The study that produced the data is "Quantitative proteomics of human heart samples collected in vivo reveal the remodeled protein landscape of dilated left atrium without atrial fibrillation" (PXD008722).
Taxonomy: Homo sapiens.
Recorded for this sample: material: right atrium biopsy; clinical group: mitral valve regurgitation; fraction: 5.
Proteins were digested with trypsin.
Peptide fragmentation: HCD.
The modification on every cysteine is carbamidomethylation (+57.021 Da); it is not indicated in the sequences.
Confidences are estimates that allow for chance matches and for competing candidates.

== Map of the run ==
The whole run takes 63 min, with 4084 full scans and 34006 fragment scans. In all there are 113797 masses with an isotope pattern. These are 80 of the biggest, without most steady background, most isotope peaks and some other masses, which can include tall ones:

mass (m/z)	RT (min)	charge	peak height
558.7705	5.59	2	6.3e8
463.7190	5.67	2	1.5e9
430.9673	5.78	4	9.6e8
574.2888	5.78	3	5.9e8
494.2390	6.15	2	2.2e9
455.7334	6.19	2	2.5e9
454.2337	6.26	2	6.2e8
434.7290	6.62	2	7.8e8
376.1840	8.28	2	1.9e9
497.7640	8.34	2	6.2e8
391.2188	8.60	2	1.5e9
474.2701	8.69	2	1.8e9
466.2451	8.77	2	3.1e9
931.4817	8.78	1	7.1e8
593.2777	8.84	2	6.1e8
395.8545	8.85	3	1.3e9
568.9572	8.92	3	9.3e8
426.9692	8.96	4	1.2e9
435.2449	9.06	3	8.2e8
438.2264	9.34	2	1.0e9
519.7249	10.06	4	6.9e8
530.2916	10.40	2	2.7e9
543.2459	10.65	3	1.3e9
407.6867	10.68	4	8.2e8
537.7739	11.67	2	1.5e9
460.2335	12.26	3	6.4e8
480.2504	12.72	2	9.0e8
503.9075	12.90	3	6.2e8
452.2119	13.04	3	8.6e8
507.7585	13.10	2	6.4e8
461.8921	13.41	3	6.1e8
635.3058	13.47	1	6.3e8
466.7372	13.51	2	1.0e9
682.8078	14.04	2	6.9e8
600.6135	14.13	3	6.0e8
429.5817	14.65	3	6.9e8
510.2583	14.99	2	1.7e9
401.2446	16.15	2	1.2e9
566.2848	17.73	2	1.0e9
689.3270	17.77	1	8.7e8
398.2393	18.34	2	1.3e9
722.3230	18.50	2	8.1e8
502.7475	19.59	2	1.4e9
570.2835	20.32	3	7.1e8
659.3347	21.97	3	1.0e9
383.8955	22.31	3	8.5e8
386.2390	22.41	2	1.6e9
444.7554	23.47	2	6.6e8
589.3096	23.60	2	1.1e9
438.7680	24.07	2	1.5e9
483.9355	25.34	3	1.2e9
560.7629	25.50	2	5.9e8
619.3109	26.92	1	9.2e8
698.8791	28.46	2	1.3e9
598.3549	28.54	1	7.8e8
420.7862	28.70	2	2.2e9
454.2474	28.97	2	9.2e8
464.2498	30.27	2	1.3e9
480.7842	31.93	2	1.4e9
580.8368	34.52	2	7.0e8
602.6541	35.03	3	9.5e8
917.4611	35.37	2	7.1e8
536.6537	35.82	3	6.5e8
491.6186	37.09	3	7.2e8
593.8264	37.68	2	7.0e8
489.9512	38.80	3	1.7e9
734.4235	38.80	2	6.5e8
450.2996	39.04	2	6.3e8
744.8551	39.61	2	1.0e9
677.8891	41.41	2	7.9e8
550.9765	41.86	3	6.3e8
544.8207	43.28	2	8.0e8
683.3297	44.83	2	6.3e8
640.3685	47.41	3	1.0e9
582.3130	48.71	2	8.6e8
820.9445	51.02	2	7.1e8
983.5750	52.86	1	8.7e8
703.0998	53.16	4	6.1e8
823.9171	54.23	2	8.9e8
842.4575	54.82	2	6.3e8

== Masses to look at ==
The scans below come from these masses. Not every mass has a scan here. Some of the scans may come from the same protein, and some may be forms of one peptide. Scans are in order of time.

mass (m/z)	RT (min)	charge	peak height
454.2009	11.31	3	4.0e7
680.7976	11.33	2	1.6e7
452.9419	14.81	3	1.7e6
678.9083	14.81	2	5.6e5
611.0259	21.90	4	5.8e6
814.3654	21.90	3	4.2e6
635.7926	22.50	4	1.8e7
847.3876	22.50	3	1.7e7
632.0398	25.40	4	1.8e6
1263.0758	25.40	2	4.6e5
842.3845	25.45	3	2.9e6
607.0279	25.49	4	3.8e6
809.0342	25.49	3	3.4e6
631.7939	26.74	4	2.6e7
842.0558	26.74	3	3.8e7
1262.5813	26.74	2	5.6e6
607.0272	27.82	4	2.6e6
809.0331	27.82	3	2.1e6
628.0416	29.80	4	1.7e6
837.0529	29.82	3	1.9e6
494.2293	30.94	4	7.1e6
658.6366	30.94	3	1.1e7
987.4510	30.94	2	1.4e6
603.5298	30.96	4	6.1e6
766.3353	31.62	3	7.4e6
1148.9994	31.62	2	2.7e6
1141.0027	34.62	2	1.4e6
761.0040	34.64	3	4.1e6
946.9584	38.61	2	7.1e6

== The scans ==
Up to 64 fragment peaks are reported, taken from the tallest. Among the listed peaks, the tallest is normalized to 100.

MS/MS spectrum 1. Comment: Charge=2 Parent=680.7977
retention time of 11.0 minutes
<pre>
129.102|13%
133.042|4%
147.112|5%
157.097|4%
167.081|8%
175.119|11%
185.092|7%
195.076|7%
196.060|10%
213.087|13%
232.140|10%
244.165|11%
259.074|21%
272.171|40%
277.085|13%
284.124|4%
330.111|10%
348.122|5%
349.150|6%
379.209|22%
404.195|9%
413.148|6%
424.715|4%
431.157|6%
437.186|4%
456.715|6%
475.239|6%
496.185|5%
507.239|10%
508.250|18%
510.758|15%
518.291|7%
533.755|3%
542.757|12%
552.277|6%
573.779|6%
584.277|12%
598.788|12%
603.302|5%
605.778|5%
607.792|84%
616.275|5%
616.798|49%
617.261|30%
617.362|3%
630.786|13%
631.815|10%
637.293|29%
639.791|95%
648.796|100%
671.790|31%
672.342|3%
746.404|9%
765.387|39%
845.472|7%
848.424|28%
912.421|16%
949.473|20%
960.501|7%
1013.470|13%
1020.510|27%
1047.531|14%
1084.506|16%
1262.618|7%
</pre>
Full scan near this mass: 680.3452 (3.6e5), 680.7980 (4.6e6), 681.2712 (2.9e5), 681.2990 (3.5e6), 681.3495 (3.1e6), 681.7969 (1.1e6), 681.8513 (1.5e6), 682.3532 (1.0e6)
Identified fragments: {"175.119": "y1", "213.087": "b2-CH4SO", "232.140": "y2", "259.074": "b2-H2O", "277.085": "b2", "284.124": "b3-CH4SO", "330.111": "b3-H2O", "348.122": "b3", "379.209": "y3", "424.715": "y7-CH4SO++", "431.157": "b4-H2O", "456.715": "y7++", "475.239": "y8-CH4SO++", "507.239": "y8++", "508.250": "y4", "510.758": "y9-CH4SO++", "533.755": "y9-H2O++", "542.757": "y9++", "584.277": "y10-CH4SO++", "616.275": "y10++", "637.293": "y5", "648.796": "prec-CH4SO++", "671.790": "prec-H2O++", "765.387": "y6", "848.424": "y7-CH4SO", "912.421": "y7", "949.473": "y8-CH4SO", "1013.470": "y8", "1020.510": "y9-CH4SO", "1084.506": "y9"}
Possible peptides:
1) EM(ox)ATM(ox)KEEFGR: high
From: Myosin-6 (MYH6, P13533)

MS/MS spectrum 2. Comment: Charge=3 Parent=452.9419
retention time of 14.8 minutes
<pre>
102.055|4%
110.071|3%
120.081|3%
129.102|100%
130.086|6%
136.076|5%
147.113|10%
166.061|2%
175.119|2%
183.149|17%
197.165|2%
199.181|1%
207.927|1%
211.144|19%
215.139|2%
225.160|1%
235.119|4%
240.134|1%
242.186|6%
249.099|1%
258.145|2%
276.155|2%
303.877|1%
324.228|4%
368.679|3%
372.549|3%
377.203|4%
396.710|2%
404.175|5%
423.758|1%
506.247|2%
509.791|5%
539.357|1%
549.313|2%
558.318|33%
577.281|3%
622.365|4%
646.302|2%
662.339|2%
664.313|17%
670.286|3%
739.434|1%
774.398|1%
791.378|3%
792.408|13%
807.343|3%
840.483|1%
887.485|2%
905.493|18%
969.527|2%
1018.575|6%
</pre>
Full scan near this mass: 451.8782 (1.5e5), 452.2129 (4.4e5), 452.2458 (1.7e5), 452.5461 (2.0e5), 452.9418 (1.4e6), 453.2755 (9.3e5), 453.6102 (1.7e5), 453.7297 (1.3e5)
Identified fragments: {"102.055": "imm(E)", "129.102": "y1-H2O", "130.086": "y1-NH3", "147.113": "y1", "183.149": "internal-PL-CO", "211.144": "internal-PL", "225.160": "b2-NH3", "242.186": "b2", "258.145": "y2-H2O", "276.155": "y2", "324.228": "internal-PLL", "372.549": "y10+++", "377.203": "y3", "396.710": "y7++", "506.247": "y4", "509.791": "y9++", "539.357": "internal-PLLKS", "549.313": "y10-H2O++", "558.318": "y10++", "577.281": "y5", "622.365": "y11++", "646.302": "y6-H2O", "664.313": "y6", "774.398": "y7-H2O", "792.408": "y7", "887.485": "y8-H2O", "905.493": "y8", "1018.575": "y9"}
Possible peptides:
1) IKPLLKSAETEK: high
From: Myosin-6 (MYH6, P13533) (or a close relative)

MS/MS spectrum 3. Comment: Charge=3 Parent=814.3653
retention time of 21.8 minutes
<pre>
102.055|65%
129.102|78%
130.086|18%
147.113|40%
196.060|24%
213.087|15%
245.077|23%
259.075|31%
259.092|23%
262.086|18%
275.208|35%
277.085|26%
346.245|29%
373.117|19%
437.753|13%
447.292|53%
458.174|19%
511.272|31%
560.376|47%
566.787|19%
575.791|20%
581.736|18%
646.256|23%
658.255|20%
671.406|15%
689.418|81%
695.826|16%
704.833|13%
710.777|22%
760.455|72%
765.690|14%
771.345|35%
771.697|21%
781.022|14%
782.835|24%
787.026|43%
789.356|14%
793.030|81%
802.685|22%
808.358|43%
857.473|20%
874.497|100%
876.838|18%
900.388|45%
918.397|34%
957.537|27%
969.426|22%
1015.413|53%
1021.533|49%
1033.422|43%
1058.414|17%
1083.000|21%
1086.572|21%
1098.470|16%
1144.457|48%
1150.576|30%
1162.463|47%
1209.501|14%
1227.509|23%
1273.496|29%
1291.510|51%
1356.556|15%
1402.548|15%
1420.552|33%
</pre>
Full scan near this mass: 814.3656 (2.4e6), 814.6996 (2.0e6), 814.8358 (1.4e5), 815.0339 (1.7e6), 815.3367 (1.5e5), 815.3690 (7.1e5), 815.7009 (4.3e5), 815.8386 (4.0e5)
Identified fragments: {"102.055": "a1", "129.102": "y1-H2O", "130.086": "y1-NH3", "147.113": "y1", "213.087": "b2-CH4SO", "245.077": "internal-ED", "259.075": "b2-H2O", "259.092": "internal-EE", "262.086": "internal-M(ox)N", "275.208": "y2", "277.085": "b2", "346.245": "y3", "373.117": "b3-H2O", "437.753": "y8++", "447.292": "y4", "511.272": "y9++", "560.376": "y5", "566.787": "y10-H2O++", "575.791": "y10++", "581.736": "b9++", "646.256": "b10++", "658.255": "b5-H2O", "671.406": "y6-H2O", "689.418": "y6", "695.826": "y12-H2O++", "704.833": "y12++", "710.777": "b11++", "760.455": "y7", "771.345": "b6-H2O", "789.356": "b6", "793.030": "prec-CH4SO+++", "808.358": "prec-H2O+++", "857.473": "y8-NH3", "874.497": "y8", "876.838": "b14++", "900.388": "b7-H2O", "918.397": "b7", "957.537": "y9-CH4SO", "969.426": "b8-CH4SO", "1015.413": "b8-H2O", "1021.533": "y9", "1033.422": "b8", "1083.000": "y18++", "1086.572": "y10-CH4SO", "1098.470": "b9-CH4SO", "1144.457": "b9-H2O", "1150.576": "y10", "1162.463": "b9", "1227.509": "b10-CH4SO", "1273.496": "b10-H2O", "1291.510": "b10", "1356.556": "b11-CH4SO", "1402.548": "b11-H2O", "1420.552": "b11"}
Possible peptides:
1) EM(ox)NERLEDEEEM(ox)NAELTAKK: high
From: Myosin-6 (MYH6, P13533) (or a close relative)

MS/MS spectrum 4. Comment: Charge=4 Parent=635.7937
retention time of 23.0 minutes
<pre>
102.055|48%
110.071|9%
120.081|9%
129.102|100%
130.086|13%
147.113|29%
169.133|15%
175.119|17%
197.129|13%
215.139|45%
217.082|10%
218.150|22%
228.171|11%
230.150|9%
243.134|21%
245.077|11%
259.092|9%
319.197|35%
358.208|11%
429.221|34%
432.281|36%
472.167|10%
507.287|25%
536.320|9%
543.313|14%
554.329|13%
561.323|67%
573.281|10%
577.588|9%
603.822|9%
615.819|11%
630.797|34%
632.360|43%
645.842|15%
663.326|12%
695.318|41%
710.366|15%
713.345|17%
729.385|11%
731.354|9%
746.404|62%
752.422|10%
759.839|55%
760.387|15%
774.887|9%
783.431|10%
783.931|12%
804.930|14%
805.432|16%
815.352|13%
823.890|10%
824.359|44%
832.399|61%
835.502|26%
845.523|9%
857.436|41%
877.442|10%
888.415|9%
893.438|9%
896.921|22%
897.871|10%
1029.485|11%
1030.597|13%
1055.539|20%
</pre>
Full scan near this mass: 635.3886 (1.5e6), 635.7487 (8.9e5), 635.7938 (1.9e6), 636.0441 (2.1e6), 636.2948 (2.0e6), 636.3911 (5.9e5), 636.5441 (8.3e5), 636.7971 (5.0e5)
Identified fragments: {"102.055": "imm(E)", "129.102": "y1-H2O", "130.086": "y1-NH3", "147.113": "y1", "197.129": "internal-LT-H2O", "215.139": "internal-LT", "217.082": "internal-ED-CO", "218.150": "y2", "228.171": "b2", "243.134": "internal-LE", "245.077": "internal-ED", "259.092": "internal-EE", "319.197": "y3", "432.281": "y4", "543.313": "y5-H2O", "561.323": "y5", "573.281": "b9++", "630.797": "b10++", "632.360": "y6", "695.318": "b11++", "746.404": "y7", "759.839": "b12++", "815.352": "b13-H2O++", "824.359": "b13++", "888.415": "y15-H2O++", "893.438": "y8", "897.871": "b14++"}
Possible peptides:
1) VKEM(ox)NERLEDEEEM(ox)NAELTAK: high
From: Myosin-6 (MYH6, P13533) (or a close relative)

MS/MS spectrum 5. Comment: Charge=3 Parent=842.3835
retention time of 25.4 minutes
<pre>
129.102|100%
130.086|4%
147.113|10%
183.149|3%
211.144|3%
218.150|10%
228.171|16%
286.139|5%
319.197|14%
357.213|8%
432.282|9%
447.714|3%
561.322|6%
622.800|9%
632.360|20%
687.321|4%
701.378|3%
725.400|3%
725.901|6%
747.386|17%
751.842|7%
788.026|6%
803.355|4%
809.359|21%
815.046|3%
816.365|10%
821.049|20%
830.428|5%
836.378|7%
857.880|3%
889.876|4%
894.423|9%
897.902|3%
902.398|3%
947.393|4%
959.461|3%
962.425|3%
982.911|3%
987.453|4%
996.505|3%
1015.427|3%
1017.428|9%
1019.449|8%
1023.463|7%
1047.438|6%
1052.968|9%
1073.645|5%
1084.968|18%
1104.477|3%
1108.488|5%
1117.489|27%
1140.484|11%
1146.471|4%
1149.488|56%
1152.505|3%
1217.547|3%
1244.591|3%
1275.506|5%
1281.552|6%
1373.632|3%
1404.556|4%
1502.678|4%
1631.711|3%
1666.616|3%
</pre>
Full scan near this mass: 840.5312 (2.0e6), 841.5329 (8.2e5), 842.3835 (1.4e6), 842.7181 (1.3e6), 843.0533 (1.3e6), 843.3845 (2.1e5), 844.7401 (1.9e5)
Against scan 4, this peptide measures about 15.02 Da lighter. Recurring here: that scan's b2, y1, y2, y3, y4, y5 and y6.
Identified fragments: {"129.102": "y1-H2O", "130.086": "y1-NH3", "147.113": "y1", "211.144": "b2-NH3", "218.150": "y2", "228.171": "b2", "319.197": "y3", "357.213": "b3", "432.282": "y4", "447.714": "y8++", "561.322": "y5", "622.800": "b10++", "632.360": "y6", "687.321": "b11++", "747.386": "y7", "751.842": "b12++", "809.359": "y20+++", "816.365": "b13++", "821.049": "prec-CH4SO+++", "830.428": "y8-CH4SO", "836.378": "prec-H2O+++", "889.876": "b14++", "894.423": "y8", "897.902": "y15++", "947.393": "b15++", "959.461": "y9-CH4SO", "962.425": "y16++", "982.911": "b16++", "987.453": "y17-CH4SO++", "1019.449": "y17++", "1023.463": "y9", "1047.438": "b17++", "1052.968": "y18-CH4SO++", "1084.968": "y18++", "1117.489": "y19-CH4SO++", "1140.484": "y19-H2O++", "1149.488": "y19++", "1152.505": "y10", "1217.547": "y11-CH4SO", "1244.591": "b10", "1281.552": "y11", "1373.632": "b11", "1502.678": "b12", "1631.711": "b13"}
Possible peptides:
1) VKEMNERLEDEEEM(ox)N(deam)AELTAK: high
From: Myosin-6 (MYH6, P13533) (or a close relative)

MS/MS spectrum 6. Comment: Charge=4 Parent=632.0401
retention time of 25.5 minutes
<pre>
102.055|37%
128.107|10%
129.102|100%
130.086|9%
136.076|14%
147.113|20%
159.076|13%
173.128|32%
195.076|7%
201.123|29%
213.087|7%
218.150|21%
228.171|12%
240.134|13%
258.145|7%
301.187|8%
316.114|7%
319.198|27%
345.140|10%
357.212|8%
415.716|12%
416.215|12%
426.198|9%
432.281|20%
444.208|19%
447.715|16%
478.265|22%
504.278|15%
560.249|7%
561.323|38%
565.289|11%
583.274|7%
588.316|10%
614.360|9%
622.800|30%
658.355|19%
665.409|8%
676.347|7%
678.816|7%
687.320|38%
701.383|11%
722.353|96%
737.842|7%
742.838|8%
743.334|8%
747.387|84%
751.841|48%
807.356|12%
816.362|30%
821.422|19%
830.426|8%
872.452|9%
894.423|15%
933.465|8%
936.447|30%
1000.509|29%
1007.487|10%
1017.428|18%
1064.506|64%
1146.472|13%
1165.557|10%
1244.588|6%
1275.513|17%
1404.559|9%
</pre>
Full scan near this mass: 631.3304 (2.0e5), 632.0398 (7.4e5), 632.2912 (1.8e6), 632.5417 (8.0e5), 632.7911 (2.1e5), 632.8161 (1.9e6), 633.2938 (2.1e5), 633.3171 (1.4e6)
Same neutral mass as scan 5, in a different charge state and at about the same time. Shared peaks include scan 5's y1, y2, y3, y4, y5, y7, y8 and y8++.
Identified fragments: {"102.055": "imm(E)", "129.102": "y1-H2O", "130.086": "y1-NH3", "147.113": "y1", "201.123": "y2-NH3", "218.150": "y2", "228.171": "b2", "240.134": "internal-KE-H2O", "258.145": "internal-KE", "301.187": "y3-H2O", "316.114": "internal-N(deam)AE", "319.198": "y3", "357.212": "b3", "415.716": "y8-CH4SO++", "416.215": "y8-CH4SO++ 13C", "432.281": "y4", "447.715": "y8++", "561.323": "y5", "565.289": "b9++", "622.800": "b10++", "687.320": "b11++", "742.838": "b12-H2O++", "743.334": "b12-NH3++", "747.387": "y7", "751.841": "b12++", "807.356": "b13-H2O++", "816.362": "b13++", "830.426": "y8-CH4SO", "894.423": "y8", "1244.588": "b10"}
Possible peptides:
1) VKEMNERLEDEEEM(ox)N(deam)AELTAK: fairly high
From: Myosin-6 (MYH6, P13533) (or a close relative)

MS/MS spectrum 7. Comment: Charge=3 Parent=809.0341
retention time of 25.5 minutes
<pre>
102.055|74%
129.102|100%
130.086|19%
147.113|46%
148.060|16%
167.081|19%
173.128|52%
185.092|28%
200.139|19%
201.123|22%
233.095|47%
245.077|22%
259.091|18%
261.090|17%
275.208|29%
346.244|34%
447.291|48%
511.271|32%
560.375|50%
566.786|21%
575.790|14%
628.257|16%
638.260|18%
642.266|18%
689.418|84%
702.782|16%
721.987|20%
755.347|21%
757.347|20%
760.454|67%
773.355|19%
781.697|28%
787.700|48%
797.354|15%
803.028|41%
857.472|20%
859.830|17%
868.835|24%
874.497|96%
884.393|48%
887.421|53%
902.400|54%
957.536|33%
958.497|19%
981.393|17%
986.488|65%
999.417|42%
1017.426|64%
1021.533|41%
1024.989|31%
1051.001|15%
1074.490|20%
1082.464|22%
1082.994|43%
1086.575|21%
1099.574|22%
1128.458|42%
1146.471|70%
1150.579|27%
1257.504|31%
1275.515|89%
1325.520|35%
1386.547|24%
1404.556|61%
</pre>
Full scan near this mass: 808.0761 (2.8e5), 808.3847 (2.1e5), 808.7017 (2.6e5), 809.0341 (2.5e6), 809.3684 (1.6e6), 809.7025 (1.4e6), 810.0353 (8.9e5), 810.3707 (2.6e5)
Relative to scan 3, the neutral mass is about 15.99 Da lighter. Recurring here: that scan's y6, y7, y8, y9, y9++, y10, y10++ and y18++. Moved by the same mass: scan 3's b2 to 261.090, b6 to 773.355, b7 to 902.400, b8 to 1017.426, b9 to 1146.471.
Identified fragments: {"102.055": "a1", "129.102": "y1-H2O", "130.086": "y1-NH3", "147.113": "y1", "200.139": "internal-AK", "233.095": "a2", "245.077": "internal-ED", "259.091": "internal-EE", "261.090": "b2", "275.208": "y2", "346.244": "y3", "447.291": "y4", "511.271": "y9++", "560.375": "y5", "566.786": "y10-H2O++", "575.790": "y10++", "638.260": "b10++", "642.266": "b5-H2O", "689.418": "y6", "702.782": "b11++", "755.347": "b6-H2O", "760.454": "y7", "773.355": "b6", "787.700": "prec-CH4SO+++", "803.028": "prec-H2O+++", "857.472": "y8-NH3", "859.830": "b14-H2O++", "868.835": "b14++", "874.497": "y8", "884.393": "b7-H2O", "902.400": "b7", "957.536": "y9-CH4SO", "981.393": "b16-NH3++", "999.417": "b8-H2O", "1017.426": "b8", "1021.533": "y9", "1051.001": "y18-CH4SO++", "1074.490": "y18-NH3++", "1082.994": "y18++", "1086.575": "y10-CH4SO", "1128.458": "b9-H2O", "1146.471": "b9", "1150.579": "y10", "1257.504": "b10-H2O", "1275.515": "b10", "1386.547": "b11-H2O", "1404.556": "b11"}
Possible peptides:
1) EMNERLEDEEEM(ox)NAELTAKK: high
From: Myosin-6 (MYH6, P13533) (or a close relative)

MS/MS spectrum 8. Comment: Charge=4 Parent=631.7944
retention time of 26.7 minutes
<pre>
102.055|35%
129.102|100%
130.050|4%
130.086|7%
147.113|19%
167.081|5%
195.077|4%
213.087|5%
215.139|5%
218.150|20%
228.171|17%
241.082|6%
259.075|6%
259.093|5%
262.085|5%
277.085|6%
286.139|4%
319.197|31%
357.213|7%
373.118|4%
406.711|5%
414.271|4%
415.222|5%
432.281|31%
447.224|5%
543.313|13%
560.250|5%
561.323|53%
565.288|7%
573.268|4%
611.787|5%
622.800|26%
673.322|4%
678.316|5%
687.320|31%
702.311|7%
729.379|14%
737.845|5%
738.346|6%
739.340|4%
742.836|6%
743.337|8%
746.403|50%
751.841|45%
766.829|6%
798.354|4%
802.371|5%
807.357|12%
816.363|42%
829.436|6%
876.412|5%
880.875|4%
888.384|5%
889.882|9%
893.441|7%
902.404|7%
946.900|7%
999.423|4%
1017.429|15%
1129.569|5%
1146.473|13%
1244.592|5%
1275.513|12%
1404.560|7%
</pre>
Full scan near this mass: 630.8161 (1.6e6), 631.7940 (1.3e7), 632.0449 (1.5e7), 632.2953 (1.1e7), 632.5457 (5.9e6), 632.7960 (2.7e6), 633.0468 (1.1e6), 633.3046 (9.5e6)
Compared with scan 4, the neutral mass is about 16.00 Da lighter. Recurring here: scan 4's b2, y1, y2, y3, y4, y5, y7 and y8. Shifted by that mass, divided by the ion's charge: that scan's b9++ to 565.288, b10++ to 622.800, b11++ to 687.320, b12++ to 751.841, b13++ to 816.363.
Identified fragments: {"102.055": "imm(E)", "129.102": "y1-H2O", "130.086": "y1-NH3", "147.113": "y1", "215.139": "internal-LT", "218.150": "y2", "228.171": "b2", "241.082": "internal-EE-H2O", "259.075": "internal-EM(ox)-H2O", "259.093": "internal-EE", "262.085": "internal-M(ox)N", "277.085": "internal-EM(ox)", "319.197": "y3", "357.213": "b3", "414.271": "y4-H2O", "415.222": "y8-CH4SO++", "432.281": "y4", "447.224": "y8++", "543.313": "y5-H2O", "561.323": "y5", "565.288": "b9++", "622.800": "b10++", "678.316": "b11-H2O++", "687.320": "b11++", "729.379": "y7-NH3", "742.836": "b12-H2O++", "743.337": "b12-H2O++ 13C", "746.403": "y7", "751.841": "b12++", "807.357": "b13-H2O++", "816.363": "b13++", "829.436": "y8-CH4SO", "876.412": "y8-NH3", "880.875": "b14-H2O++", "889.882": "b14++", "893.441": "y8", "946.900": "b15++", "1129.569": "b9", "1244.592": "b10"}
Possible peptides:
1) VKEMNERLEDEEEM(ox)NAELTAK: high
From: Myosin-6 (MYH6, P13533) (or a close relative)

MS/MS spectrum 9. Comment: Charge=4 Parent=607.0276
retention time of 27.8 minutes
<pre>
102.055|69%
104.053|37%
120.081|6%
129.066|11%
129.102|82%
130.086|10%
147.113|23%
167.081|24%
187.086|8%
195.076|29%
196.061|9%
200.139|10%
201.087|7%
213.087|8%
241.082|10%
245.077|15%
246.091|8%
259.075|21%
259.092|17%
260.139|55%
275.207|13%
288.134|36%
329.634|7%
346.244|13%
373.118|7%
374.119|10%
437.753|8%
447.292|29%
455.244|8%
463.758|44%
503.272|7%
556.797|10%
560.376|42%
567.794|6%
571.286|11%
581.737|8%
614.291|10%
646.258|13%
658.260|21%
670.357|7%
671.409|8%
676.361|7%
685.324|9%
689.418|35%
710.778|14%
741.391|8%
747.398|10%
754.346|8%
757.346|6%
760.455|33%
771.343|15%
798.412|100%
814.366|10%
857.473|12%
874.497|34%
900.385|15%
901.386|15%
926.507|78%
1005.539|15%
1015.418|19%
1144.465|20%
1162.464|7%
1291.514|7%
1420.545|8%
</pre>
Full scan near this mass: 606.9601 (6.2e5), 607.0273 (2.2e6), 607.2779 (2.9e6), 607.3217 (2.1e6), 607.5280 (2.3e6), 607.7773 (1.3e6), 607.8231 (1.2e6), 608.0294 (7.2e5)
Same neutral mass as scan 7, in a different charge state, but 2 min later. A modification may sit on another residue here, which would move the fragments between the two sites. The peaks in common include scan 7's y1, y2, y3, y4, y5, y6, y7 and y8.
Identified fragments: {"102.055": "a1", "104.053": "imm(M)", "129.102": "y1-H2O", "130.086": "y1-NH3", "147.113": "y1", "200.139": "internal-AK", "201.087": "internal-AE", "213.087": "b2-CH4SO", "241.082": "internal-EE-H2O", "245.077": "internal-ED", "246.091": "internal-MN", "259.075": "b2-H2O", "259.092": "internal-EE", "275.207": "y2", "329.634": "b5-H2O++", "346.244": "y3", "373.118": "b3-H2O", "374.119": "internal-EDE", "437.753": "y8++", "447.292": "y4", "503.272": "y9++", "560.376": "y5", "567.794": "y10++", "581.737": "b9++", "646.258": "b10++", "658.260": "b5-H2O", "671.409": "y6-H2O", "689.418": "y6", "710.778": "b11++", "754.346": "y13++", "760.455": "y7", "771.343": "b6-H2O", "857.473": "y8-NH3", "874.497": "y8", "900.385": "b7-H2O", "901.386": "b7-H2O 13C", "1005.539": "y9", "1015.418": "b8-H2O", "1144.465": "b9-H2O", "1162.464": "b9", "1291.514": "b10", "1420.545": "b11"}
Possible peptides:
1) EM(ox)NERLEDEEEMNAELTAKK: high
From: Myosin-6 (MYH6, P13533) (or a close relative)
Probable second peptide in the scan: TWKGAVYGGFK, 2+, precursor 607.32. Ions: b2 288.134, y5 571.286, y6 670.357, y7 741.391, y8 798.412, y9 926.507

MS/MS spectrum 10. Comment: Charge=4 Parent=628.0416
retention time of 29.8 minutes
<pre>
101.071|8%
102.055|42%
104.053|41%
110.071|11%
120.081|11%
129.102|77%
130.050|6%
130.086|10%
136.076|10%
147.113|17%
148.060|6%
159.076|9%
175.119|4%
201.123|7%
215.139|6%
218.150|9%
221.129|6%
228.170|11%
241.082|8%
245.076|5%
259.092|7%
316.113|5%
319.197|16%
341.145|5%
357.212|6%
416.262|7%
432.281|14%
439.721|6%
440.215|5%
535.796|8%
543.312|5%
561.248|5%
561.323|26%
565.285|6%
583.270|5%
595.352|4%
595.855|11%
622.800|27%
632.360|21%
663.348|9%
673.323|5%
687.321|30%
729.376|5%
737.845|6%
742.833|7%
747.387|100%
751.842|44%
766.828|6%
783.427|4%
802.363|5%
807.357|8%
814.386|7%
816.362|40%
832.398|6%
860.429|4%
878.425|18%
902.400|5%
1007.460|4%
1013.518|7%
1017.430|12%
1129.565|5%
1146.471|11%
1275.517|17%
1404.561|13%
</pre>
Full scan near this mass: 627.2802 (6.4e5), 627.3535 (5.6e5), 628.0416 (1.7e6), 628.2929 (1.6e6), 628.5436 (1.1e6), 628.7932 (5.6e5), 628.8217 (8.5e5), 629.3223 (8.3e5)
Against scan 5, this peptide measures about 15.99 Da lighter. The peaks in common include that scan's b13++, y1, y2, y3, y4, y5, y6 and y7. Shifted by that mass, divided by the ion's charge: that scan's y8 to 878.425, y8++ to 439.721, y9 to 1007.460.
Identified fragments: {"102.055": "imm(E)", "104.053": "imm(M)", "129.102": "y1-H2O", "130.086": "y1-NH3", "147.113": "y1", "201.123": "y2-NH3", "215.139": "internal-LT", "218.150": "y2", "228.170": "b2", "241.082": "internal-EE-H2O", "245.076": "internal-ED", "259.092": "internal-EE", "316.113": "internal-N(deam)AE", "319.197": "y3", "357.212": "b3", "432.281": "y4", "439.721": "y8++", "543.312": "y5-H2O", "561.323": "y5", "565.285": "b9++", "622.800": "b10++", "632.360": "y6", "687.321": "b11++", "729.376": "y7-H2O", "742.833": "b12-H2O++", "747.387": "y7", "751.842": "b12++", "807.357": "b13-H2O++", "816.362": "b13++", "878.425": "y8", "1007.460": "y9", "1129.565": "b9"}
Possible peptides:
1) VKEMNERLEDEEEMN(deam)AELTAK: high
From: Myosin-6 (MYH6, P13533) (or a close relative)

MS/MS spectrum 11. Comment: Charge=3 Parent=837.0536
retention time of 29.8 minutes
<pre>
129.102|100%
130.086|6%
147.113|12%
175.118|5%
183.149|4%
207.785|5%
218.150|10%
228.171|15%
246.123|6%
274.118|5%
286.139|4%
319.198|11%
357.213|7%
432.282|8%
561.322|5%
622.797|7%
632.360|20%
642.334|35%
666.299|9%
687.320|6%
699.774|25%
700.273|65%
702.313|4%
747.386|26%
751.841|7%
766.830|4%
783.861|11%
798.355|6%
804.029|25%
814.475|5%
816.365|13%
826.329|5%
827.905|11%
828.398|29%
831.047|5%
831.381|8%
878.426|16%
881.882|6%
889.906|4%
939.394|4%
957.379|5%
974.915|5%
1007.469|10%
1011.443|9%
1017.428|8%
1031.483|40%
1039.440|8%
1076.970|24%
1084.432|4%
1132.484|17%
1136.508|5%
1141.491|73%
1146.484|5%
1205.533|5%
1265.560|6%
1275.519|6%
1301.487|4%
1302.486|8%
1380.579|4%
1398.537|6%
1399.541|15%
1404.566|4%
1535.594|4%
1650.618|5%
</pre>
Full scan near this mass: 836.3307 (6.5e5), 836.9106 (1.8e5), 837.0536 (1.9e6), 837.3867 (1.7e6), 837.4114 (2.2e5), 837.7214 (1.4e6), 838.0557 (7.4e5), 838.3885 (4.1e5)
Same neutral mass as scan 10, in a different charge state and at about the same time. Shared peaks include scan 10's y2, y3, y4, y5, y6, y7, y8 and y9.
Identified fragments: {"129.102": "y1-H2O", "130.086": "y1-NH3", "147.113": "y1", "218.150": "y2", "228.171": "b2", "319.198": "y3", "357.213": "b3", "432.282": "y4", "561.322": "y5", "622.797": "b10++", "632.360": "y6", "687.320": "b11++", "747.386": "y7", "751.841": "b12++", "804.029": "y20+++", "816.365": "b13++", "831.047": "prec-H2O+++", "831.381": "prec-NH3+++", "878.426": "y8", "881.882": "b14++", "889.906": "y15++", "939.394": "b15++", "974.915": "b16++", "1007.469": "y9", "1011.443": "y17++", "1039.440": "b17++", "1076.970": "y18++", "1132.484": "y19-H2O++", "1136.508": "y10", "1141.491": "y19++", "1205.533": "y20++", "1265.560": "y11", "1380.579": "y12"}
Possible peptides:
1) VKEMNERLEDEEEMN(deam)AELTAK: high
From: Myosin-6 (MYH6, P13533) (or a close relative)

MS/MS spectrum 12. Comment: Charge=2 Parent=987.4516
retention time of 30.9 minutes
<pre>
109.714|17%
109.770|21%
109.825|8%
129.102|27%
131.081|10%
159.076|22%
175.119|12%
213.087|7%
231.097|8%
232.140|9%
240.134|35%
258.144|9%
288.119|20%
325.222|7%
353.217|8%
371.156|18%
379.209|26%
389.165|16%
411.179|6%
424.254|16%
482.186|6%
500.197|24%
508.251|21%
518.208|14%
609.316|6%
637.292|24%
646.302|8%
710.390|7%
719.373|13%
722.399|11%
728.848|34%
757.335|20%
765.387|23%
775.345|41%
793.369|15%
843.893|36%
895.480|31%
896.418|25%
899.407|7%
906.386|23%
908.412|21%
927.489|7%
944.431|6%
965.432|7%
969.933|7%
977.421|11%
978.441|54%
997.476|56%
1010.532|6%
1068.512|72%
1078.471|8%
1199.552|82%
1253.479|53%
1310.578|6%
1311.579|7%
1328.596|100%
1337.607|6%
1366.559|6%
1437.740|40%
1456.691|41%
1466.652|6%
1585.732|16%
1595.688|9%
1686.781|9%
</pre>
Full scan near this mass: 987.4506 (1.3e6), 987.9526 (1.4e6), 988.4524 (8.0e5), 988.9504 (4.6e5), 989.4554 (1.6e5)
Against scan 1, this peptide measures about 613.31 Da heavier. Recurring here: scan 1's y1, y2, y3, y4, y5 and y6.
Identified fragments: {"131.081": "a2", "159.076": "b2", "175.119": "y1", "213.087": "internal-ET-H2O", "231.097": "internal-ET", "232.140": "y2", "240.134": "internal-EK-H2O", "258.144": "internal-EK", "288.119": "b3", "371.156": "b4-H2O", "379.209": "y3", "389.165": "b4", "500.197": "b5-H2O", "508.251": "y4", "518.208": "b5", "637.292": "y5", "646.302": "b6", "728.848": "y12++", "757.335": "b7-H2O", "765.387": "y6", "775.345": "b7", "793.369": "y13++", "843.893": "y14++", "899.407": "y15-H2O++", "906.386": "b8", "908.412": "y15++", "977.421": "b9", "978.441": "prec-H2O++", "997.476": "y8", "1068.512": "y9", "1078.471": "b10", "1199.552": "y10", "1310.578": "y11-H2O", "1311.579": "y11-NH3", "1328.596": "y11", "1337.607": "b12", "1456.691": "y12", "1466.652": "b13", "1585.732": "y13", "1595.688": "b14", "1686.781": "y14"}
Possible peptides:
1) SAETEKEMATMKEEFGR: high
From: Myosin-6 (MYH6, P13533)

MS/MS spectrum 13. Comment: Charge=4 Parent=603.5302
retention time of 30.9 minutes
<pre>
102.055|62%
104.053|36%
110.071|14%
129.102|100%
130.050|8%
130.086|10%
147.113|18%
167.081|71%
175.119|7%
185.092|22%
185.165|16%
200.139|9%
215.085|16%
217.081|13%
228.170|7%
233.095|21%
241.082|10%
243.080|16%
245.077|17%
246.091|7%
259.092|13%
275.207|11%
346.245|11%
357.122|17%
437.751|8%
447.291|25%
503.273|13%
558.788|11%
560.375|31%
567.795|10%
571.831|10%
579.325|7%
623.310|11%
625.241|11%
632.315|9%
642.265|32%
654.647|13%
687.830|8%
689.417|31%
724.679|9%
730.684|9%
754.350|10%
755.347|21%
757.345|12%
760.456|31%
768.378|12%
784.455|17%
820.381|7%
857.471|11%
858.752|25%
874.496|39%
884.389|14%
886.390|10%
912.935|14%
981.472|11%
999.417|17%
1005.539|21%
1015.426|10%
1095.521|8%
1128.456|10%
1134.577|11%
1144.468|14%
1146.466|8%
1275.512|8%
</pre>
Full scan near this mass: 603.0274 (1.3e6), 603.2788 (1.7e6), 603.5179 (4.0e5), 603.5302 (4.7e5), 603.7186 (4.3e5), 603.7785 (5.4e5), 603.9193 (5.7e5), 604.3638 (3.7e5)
Identified fragments: {"102.055": "a1", "104.053": "imm(M)", "129.102": "y1-H2O", "130.086": "y1-NH3", "147.113": "y1", "200.139": "internal-AK", "217.081": "internal-ED-CO", "233.095": "a2", "241.082": "internal-EE-H2O", "243.080": "b2-H2O", "245.077": "internal-ED", "246.091": "internal-MN", "259.092": "internal-EE", "275.207": "y2", "346.245": "y3", "357.122": "b3-H2O", "437.751": "y8++", "447.291": "y4", "503.273": "y9++", "558.788": "y10-H2O++", "560.375": "y5", "567.795": "y10++", "623.310": "y11-H2O++", "632.315": "y11++", "642.265": "b5-H2O", "687.830": "y12-H2O++", "689.417": "y6", "754.350": "y13++", "755.347": "b6-H2O", "760.456": "y7", "857.471": "y8-NH3", "874.496": "y8", "884.389": "b7-H2O", "999.417": "b8-H2O", "1005.539": "y9", "1128.456": "b9-H2O", "1134.577": "y10", "1146.466": "b9", "1275.512": "b10"}
Possible peptides:
1) EMNERLEDEEEMNAELTAKK picked at isotope +2: high
From: Myosin-6 (MYH6, P13533) (or a close relative)

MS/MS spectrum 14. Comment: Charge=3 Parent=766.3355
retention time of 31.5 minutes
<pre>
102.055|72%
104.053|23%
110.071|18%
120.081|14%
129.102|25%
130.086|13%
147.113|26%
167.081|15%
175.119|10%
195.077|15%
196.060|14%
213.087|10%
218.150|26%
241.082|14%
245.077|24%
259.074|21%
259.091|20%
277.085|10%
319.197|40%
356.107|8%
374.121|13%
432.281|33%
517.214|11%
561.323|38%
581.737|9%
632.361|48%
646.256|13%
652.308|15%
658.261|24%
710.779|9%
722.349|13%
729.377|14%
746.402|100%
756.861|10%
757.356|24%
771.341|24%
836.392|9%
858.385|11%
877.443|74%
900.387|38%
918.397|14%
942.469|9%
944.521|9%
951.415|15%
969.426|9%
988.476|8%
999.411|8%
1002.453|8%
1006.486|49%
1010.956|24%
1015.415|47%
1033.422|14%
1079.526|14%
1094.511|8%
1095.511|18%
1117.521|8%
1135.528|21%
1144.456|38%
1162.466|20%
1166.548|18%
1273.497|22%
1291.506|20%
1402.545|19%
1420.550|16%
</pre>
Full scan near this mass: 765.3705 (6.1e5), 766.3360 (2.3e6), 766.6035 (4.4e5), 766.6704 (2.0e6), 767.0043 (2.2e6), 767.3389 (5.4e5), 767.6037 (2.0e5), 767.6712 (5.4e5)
Against scan 7, the neutral mass is about 128.10 Da lighter. Recurring here: scan 7's y1. Moved by the same mass: scan 7's y3 to 218.150 (y2 here), y4 to 319.197 (y3 here), y5 to 432.281 (y4 here), y6 to 561.323 (y5 here), y7 to 632.361 (y6 here).
Identified fragments: {"102.055": "a1", "104.053": "imm(M)", "129.102": "y1-H2O", "130.086": "y1-NH3", "147.113": "y1", "213.087": "b2-CH4SO", "218.150": "y2", "241.082": "internal-EE-H2O", "245.077": "internal-ED", "259.074": "b2-H2O", "259.091": "internal-EE", "277.085": "b2", "319.197": "y3", "356.107": "internal-EDE-H2O", "374.121": "internal-EDE", "432.281": "y4", "517.214": "b8++", "561.323": "y5", "581.737": "b9++", "632.361": "y6", "646.256": "b10++", "658.261": "b5-H2O", "710.779": "b11++", "729.377": "y7-NH3", "746.402": "y7", "771.341": "b6-H2O", "877.443": "y8", "900.387": "b7-H2O", "918.397": "b7", "969.426": "b8-CH4SO", "988.476": "y9-H2O", "1002.453": "y17-NH3++", "1006.486": "y9", "1010.956": "y17++", "1015.415": "b8-H2O", "1033.422": "b8", "1117.521": "y10-H2O", "1135.528": "y10", "1144.456": "b9-H2O", "1162.466": "b9", "1273.497": "b10-H2O", "1291.506": "b10", "1402.545": "b11-H2O", "1420.550": "b11"}
Possible peptides:
1) EM(ox)NERLEDEEEMNAELTAK: high
From: Myosin-6 (MYH6, P13533) (or a close relative)

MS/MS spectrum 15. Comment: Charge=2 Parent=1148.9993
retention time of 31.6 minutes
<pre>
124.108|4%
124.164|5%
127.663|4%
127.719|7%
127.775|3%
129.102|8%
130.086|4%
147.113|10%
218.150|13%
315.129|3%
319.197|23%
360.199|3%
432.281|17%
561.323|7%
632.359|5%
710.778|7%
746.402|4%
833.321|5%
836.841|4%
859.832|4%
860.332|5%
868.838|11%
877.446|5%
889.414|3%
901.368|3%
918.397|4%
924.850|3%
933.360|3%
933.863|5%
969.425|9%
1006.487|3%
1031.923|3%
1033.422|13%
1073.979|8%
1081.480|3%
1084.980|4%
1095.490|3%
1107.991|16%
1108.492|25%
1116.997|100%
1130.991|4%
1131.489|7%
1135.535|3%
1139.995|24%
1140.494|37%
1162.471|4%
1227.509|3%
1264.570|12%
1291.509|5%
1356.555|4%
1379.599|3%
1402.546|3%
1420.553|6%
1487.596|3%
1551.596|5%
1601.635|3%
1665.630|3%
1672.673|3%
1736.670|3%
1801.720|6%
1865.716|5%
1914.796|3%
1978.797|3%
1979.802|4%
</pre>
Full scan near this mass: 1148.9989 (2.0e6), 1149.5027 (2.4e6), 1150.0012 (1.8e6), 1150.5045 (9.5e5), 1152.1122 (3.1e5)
Same neutral mass as scan 14, at another charge and at about the same time. The peaks in common include scan 14's y3, y4, y5, y6, y7, y8, y9 and y10.
Identified fragments: {"129.102": "y1-H2O", "130.086": "y1-NH3", "147.113": "y1", "218.150": "y2", "315.129": "internal-NAE", "319.197": "y3", "432.281": "y4", "561.323": "y5", "632.359": "y6", "710.778": "b11++", "746.402": "y7", "833.321": "b13++", "859.832": "b14-H2O++", "860.332": "b14-NH3++", "868.838": "b14++", "877.446": "y8", "889.414": "y15++", "901.368": "b7-NH3", "918.397": "b7", "924.850": "b15-NH3++", "933.360": "b15++", "933.863": "b15++ 13C", "969.425": "b8-CH4SO", "1006.487": "y9", "1033.422": "b8", "1116.997": "prec-CH4SO++", "1135.535": "y10", "1139.995": "prec-H2O++", "1140.494": "prec-NH3++", "1162.471": "b9", "1227.509": "b10-CH4SO", "1264.570": "y11", "1291.509": "b10", "1356.555": "b11-CH4SO", "1379.599": "y12", "1402.546": "b11-H2O", "1420.553": "b11", "1487.596": "b12-CH4SO", "1551.596": "b12", "1601.635": "b13-CH4SO", "1665.630": "b13", "1672.673": "b14-CH4SO", "1736.670": "b14", "1801.720": "b15-CH4SO", "1865.716": "b15", "1914.796": "b16-CH4SO", "1978.797": "b16", "1979.802": "b16 13C"}
Possible peptides:
1) EM(ox)NERLEDEEEMNAELTAK: high
From: Myosin-6 (MYH6, P13533) (or a close relative)

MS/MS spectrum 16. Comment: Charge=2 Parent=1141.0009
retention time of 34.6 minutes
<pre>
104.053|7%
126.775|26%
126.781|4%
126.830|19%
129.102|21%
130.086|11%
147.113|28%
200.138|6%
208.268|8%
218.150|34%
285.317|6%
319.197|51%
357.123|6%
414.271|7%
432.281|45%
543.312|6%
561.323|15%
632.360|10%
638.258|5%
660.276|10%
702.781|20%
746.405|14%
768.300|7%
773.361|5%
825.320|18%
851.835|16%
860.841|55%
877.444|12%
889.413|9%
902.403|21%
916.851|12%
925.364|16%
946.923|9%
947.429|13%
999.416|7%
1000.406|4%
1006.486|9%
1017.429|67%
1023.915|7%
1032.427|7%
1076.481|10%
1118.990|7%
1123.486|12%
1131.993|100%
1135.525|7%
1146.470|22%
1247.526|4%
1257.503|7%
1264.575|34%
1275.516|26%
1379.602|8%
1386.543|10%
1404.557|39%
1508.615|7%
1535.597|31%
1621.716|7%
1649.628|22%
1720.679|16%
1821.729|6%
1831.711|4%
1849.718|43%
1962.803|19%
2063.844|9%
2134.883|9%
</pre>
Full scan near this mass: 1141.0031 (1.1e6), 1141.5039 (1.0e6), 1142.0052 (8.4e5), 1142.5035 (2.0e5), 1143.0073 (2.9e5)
Compared with scan 15, this peptide measures about 16.00 Da lighter. Recurring here: that scan's y6, y7, y8, y9, y10, y11, y12 and y15++. Moved by the same mass: that scan's b7 to 902.403, b8 to 1017.429, b9 to 1146.470, b10 to 1275.516, b11 to 1404.557.
Identified fragments: {"104.053": "imm(M)", "129.102": "y1-H2O", "130.086": "y1-NH3", "147.113": "y1", "200.138": "y2-H2O", "218.150": "y2", "319.197": "y3", "357.123": "b3-H2O", "414.271": "y4-H2O", "432.281": "y4", "543.312": "y5-H2O", "561.323": "y5", "632.360": "y6", "638.258": "b10++", "660.276": "b5", "702.781": "b11++", "746.405": "y7", "768.300": "b12++", "773.361": "b6", "825.320": "b13++", "851.835": "b14-H2O++", "860.841": "b14++", "877.444": "y8", "889.413": "y15++", "902.403": "b7", "916.851": "b15-NH3++", "925.364": "b15++", "999.416": "b8-H2O", "1000.406": "b8-NH3", "1006.486": "y9", "1017.429": "b8", "1023.915": "b17-NH3++", "1032.427": "b17++", "1076.481": "y18++", "1131.993": "prec-H2O++", "1135.525": "y10", "1146.470": "b9", "1247.526": "a10", "1257.503": "b10-H2O", "1264.575": "y11", "1275.516": "b10", "1379.602": "y12", "1386.543": "b11-H2O", "1404.557": "b11", "1535.597": "b12", "1621.716": "y14", "1649.628": "b13", "1720.679": "b14", "1821.729": "a15", "1831.711": "b15-H2O", "1849.718": "b15", "1962.803": "b16", "2063.844": "b17", "2134.883": "b18"}
Possible peptides:
1) EMNERLEDEEEMNAELTAK: high
From: Myosin-6 (MYH6, P13533) (or a close relative)

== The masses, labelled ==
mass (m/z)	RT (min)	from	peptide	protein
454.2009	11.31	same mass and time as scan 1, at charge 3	EM(ox)ATM(ox)KEEFGR	MYH6
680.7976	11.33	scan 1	EM(ox)ATM(ox)KEEFGR	MYH6
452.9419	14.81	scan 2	IKPLLKSAETEK	MYH6 (or a close relative)
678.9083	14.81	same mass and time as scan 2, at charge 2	IKPLLKSAETEK	MYH6 (or a close relative)
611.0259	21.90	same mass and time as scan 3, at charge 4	EM(ox)NERLEDEEEM(ox)NAELTAKK	MYH6 (or a close relative)
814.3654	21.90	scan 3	EM(ox)NERLEDEEEM(ox)NAELTAKK	MYH6 (or a close relative)
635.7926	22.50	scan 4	VKEM(ox)NERLEDEEEM(ox)NAELTAK	MYH6 (or a close relative)
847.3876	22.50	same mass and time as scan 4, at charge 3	VKEM(ox)NERLEDEEEM(ox)NAELTAK	MYH6 (or a close relative)
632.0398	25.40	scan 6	VKEMNERLEDEEEM(ox)N(deam)AELTAK	MYH6 (or a close relative)
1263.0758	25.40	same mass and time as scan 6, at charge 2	VKEMNERLEDEEEM(ox)N(deam)AELTAK	MYH6 (or a close relative)
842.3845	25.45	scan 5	VKEMNERLEDEEEM(ox)N(deam)AELTAK	MYH6 (or a close relative)
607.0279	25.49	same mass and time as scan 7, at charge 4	EMNERLEDEEEM(ox)NAELTAKK	MYH6 (or a close relative)
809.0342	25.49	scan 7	EMNERLEDEEEM(ox)NAELTAKK	MYH6 (or a close relative)
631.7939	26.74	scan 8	VKEMNERLEDEEEM(ox)NAELTAK	MYH6 (or a close relative)
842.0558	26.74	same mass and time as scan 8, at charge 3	VKEMNERLEDEEEM(ox)NAELTAK	MYH6 (or a close relative)
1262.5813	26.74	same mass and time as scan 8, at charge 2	VKEMNERLEDEEEM(ox)NAELTAK	MYH6 (or a close relative)
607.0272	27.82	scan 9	EM(ox)NERLEDEEEMNAELTAKK	MYH6 (or a close relative)
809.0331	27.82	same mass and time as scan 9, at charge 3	EM(ox)NERLEDEEEMNAELTAKK	MYH6 (or a close relative)
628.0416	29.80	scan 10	VKEMNERLEDEEEMN(deam)AELTAK	MYH6 (or a close relative)
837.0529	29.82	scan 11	VKEMNERLEDEEEMN(deam)AELTAK	MYH6 (or a close relative)
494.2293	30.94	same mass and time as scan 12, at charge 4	SAETEKEMATMKEEFGR	MYH6
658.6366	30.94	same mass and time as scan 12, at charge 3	SAETEKEMATMKEEFGR	MYH6
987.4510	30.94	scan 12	SAETEKEMATMKEEFGR	MYH6
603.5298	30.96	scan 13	EMNERLEDEEEMNAELTAKK picked at isotope +2	MYH6 (or a close relative)
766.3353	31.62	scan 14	EM(ox)NERLEDEEEMNAELTAK	MYH6 (or a close relative)
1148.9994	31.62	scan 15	EM(ox)NERLEDEEEMNAELTAK	MYH6 (or a close relative)
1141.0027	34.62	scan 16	EMNERLEDEEEMNAELTAK	MYH6 (or a close relative)
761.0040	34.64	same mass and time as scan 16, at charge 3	EMNERLEDEEEMNAELTAK	MYH6 (or a close relative)
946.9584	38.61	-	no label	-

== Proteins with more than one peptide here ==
- Scans 1, 2, 3, 4, 5, 6, 7, 8, 9, 10, 11, 12, 13, 14, 15 and 16: 6 peptides of Myosin-6 (MYH6, P13533). These scans cover residues 838-860 and 921-942 of its 1939 residues. 4 of the peptides could also come from a close relative.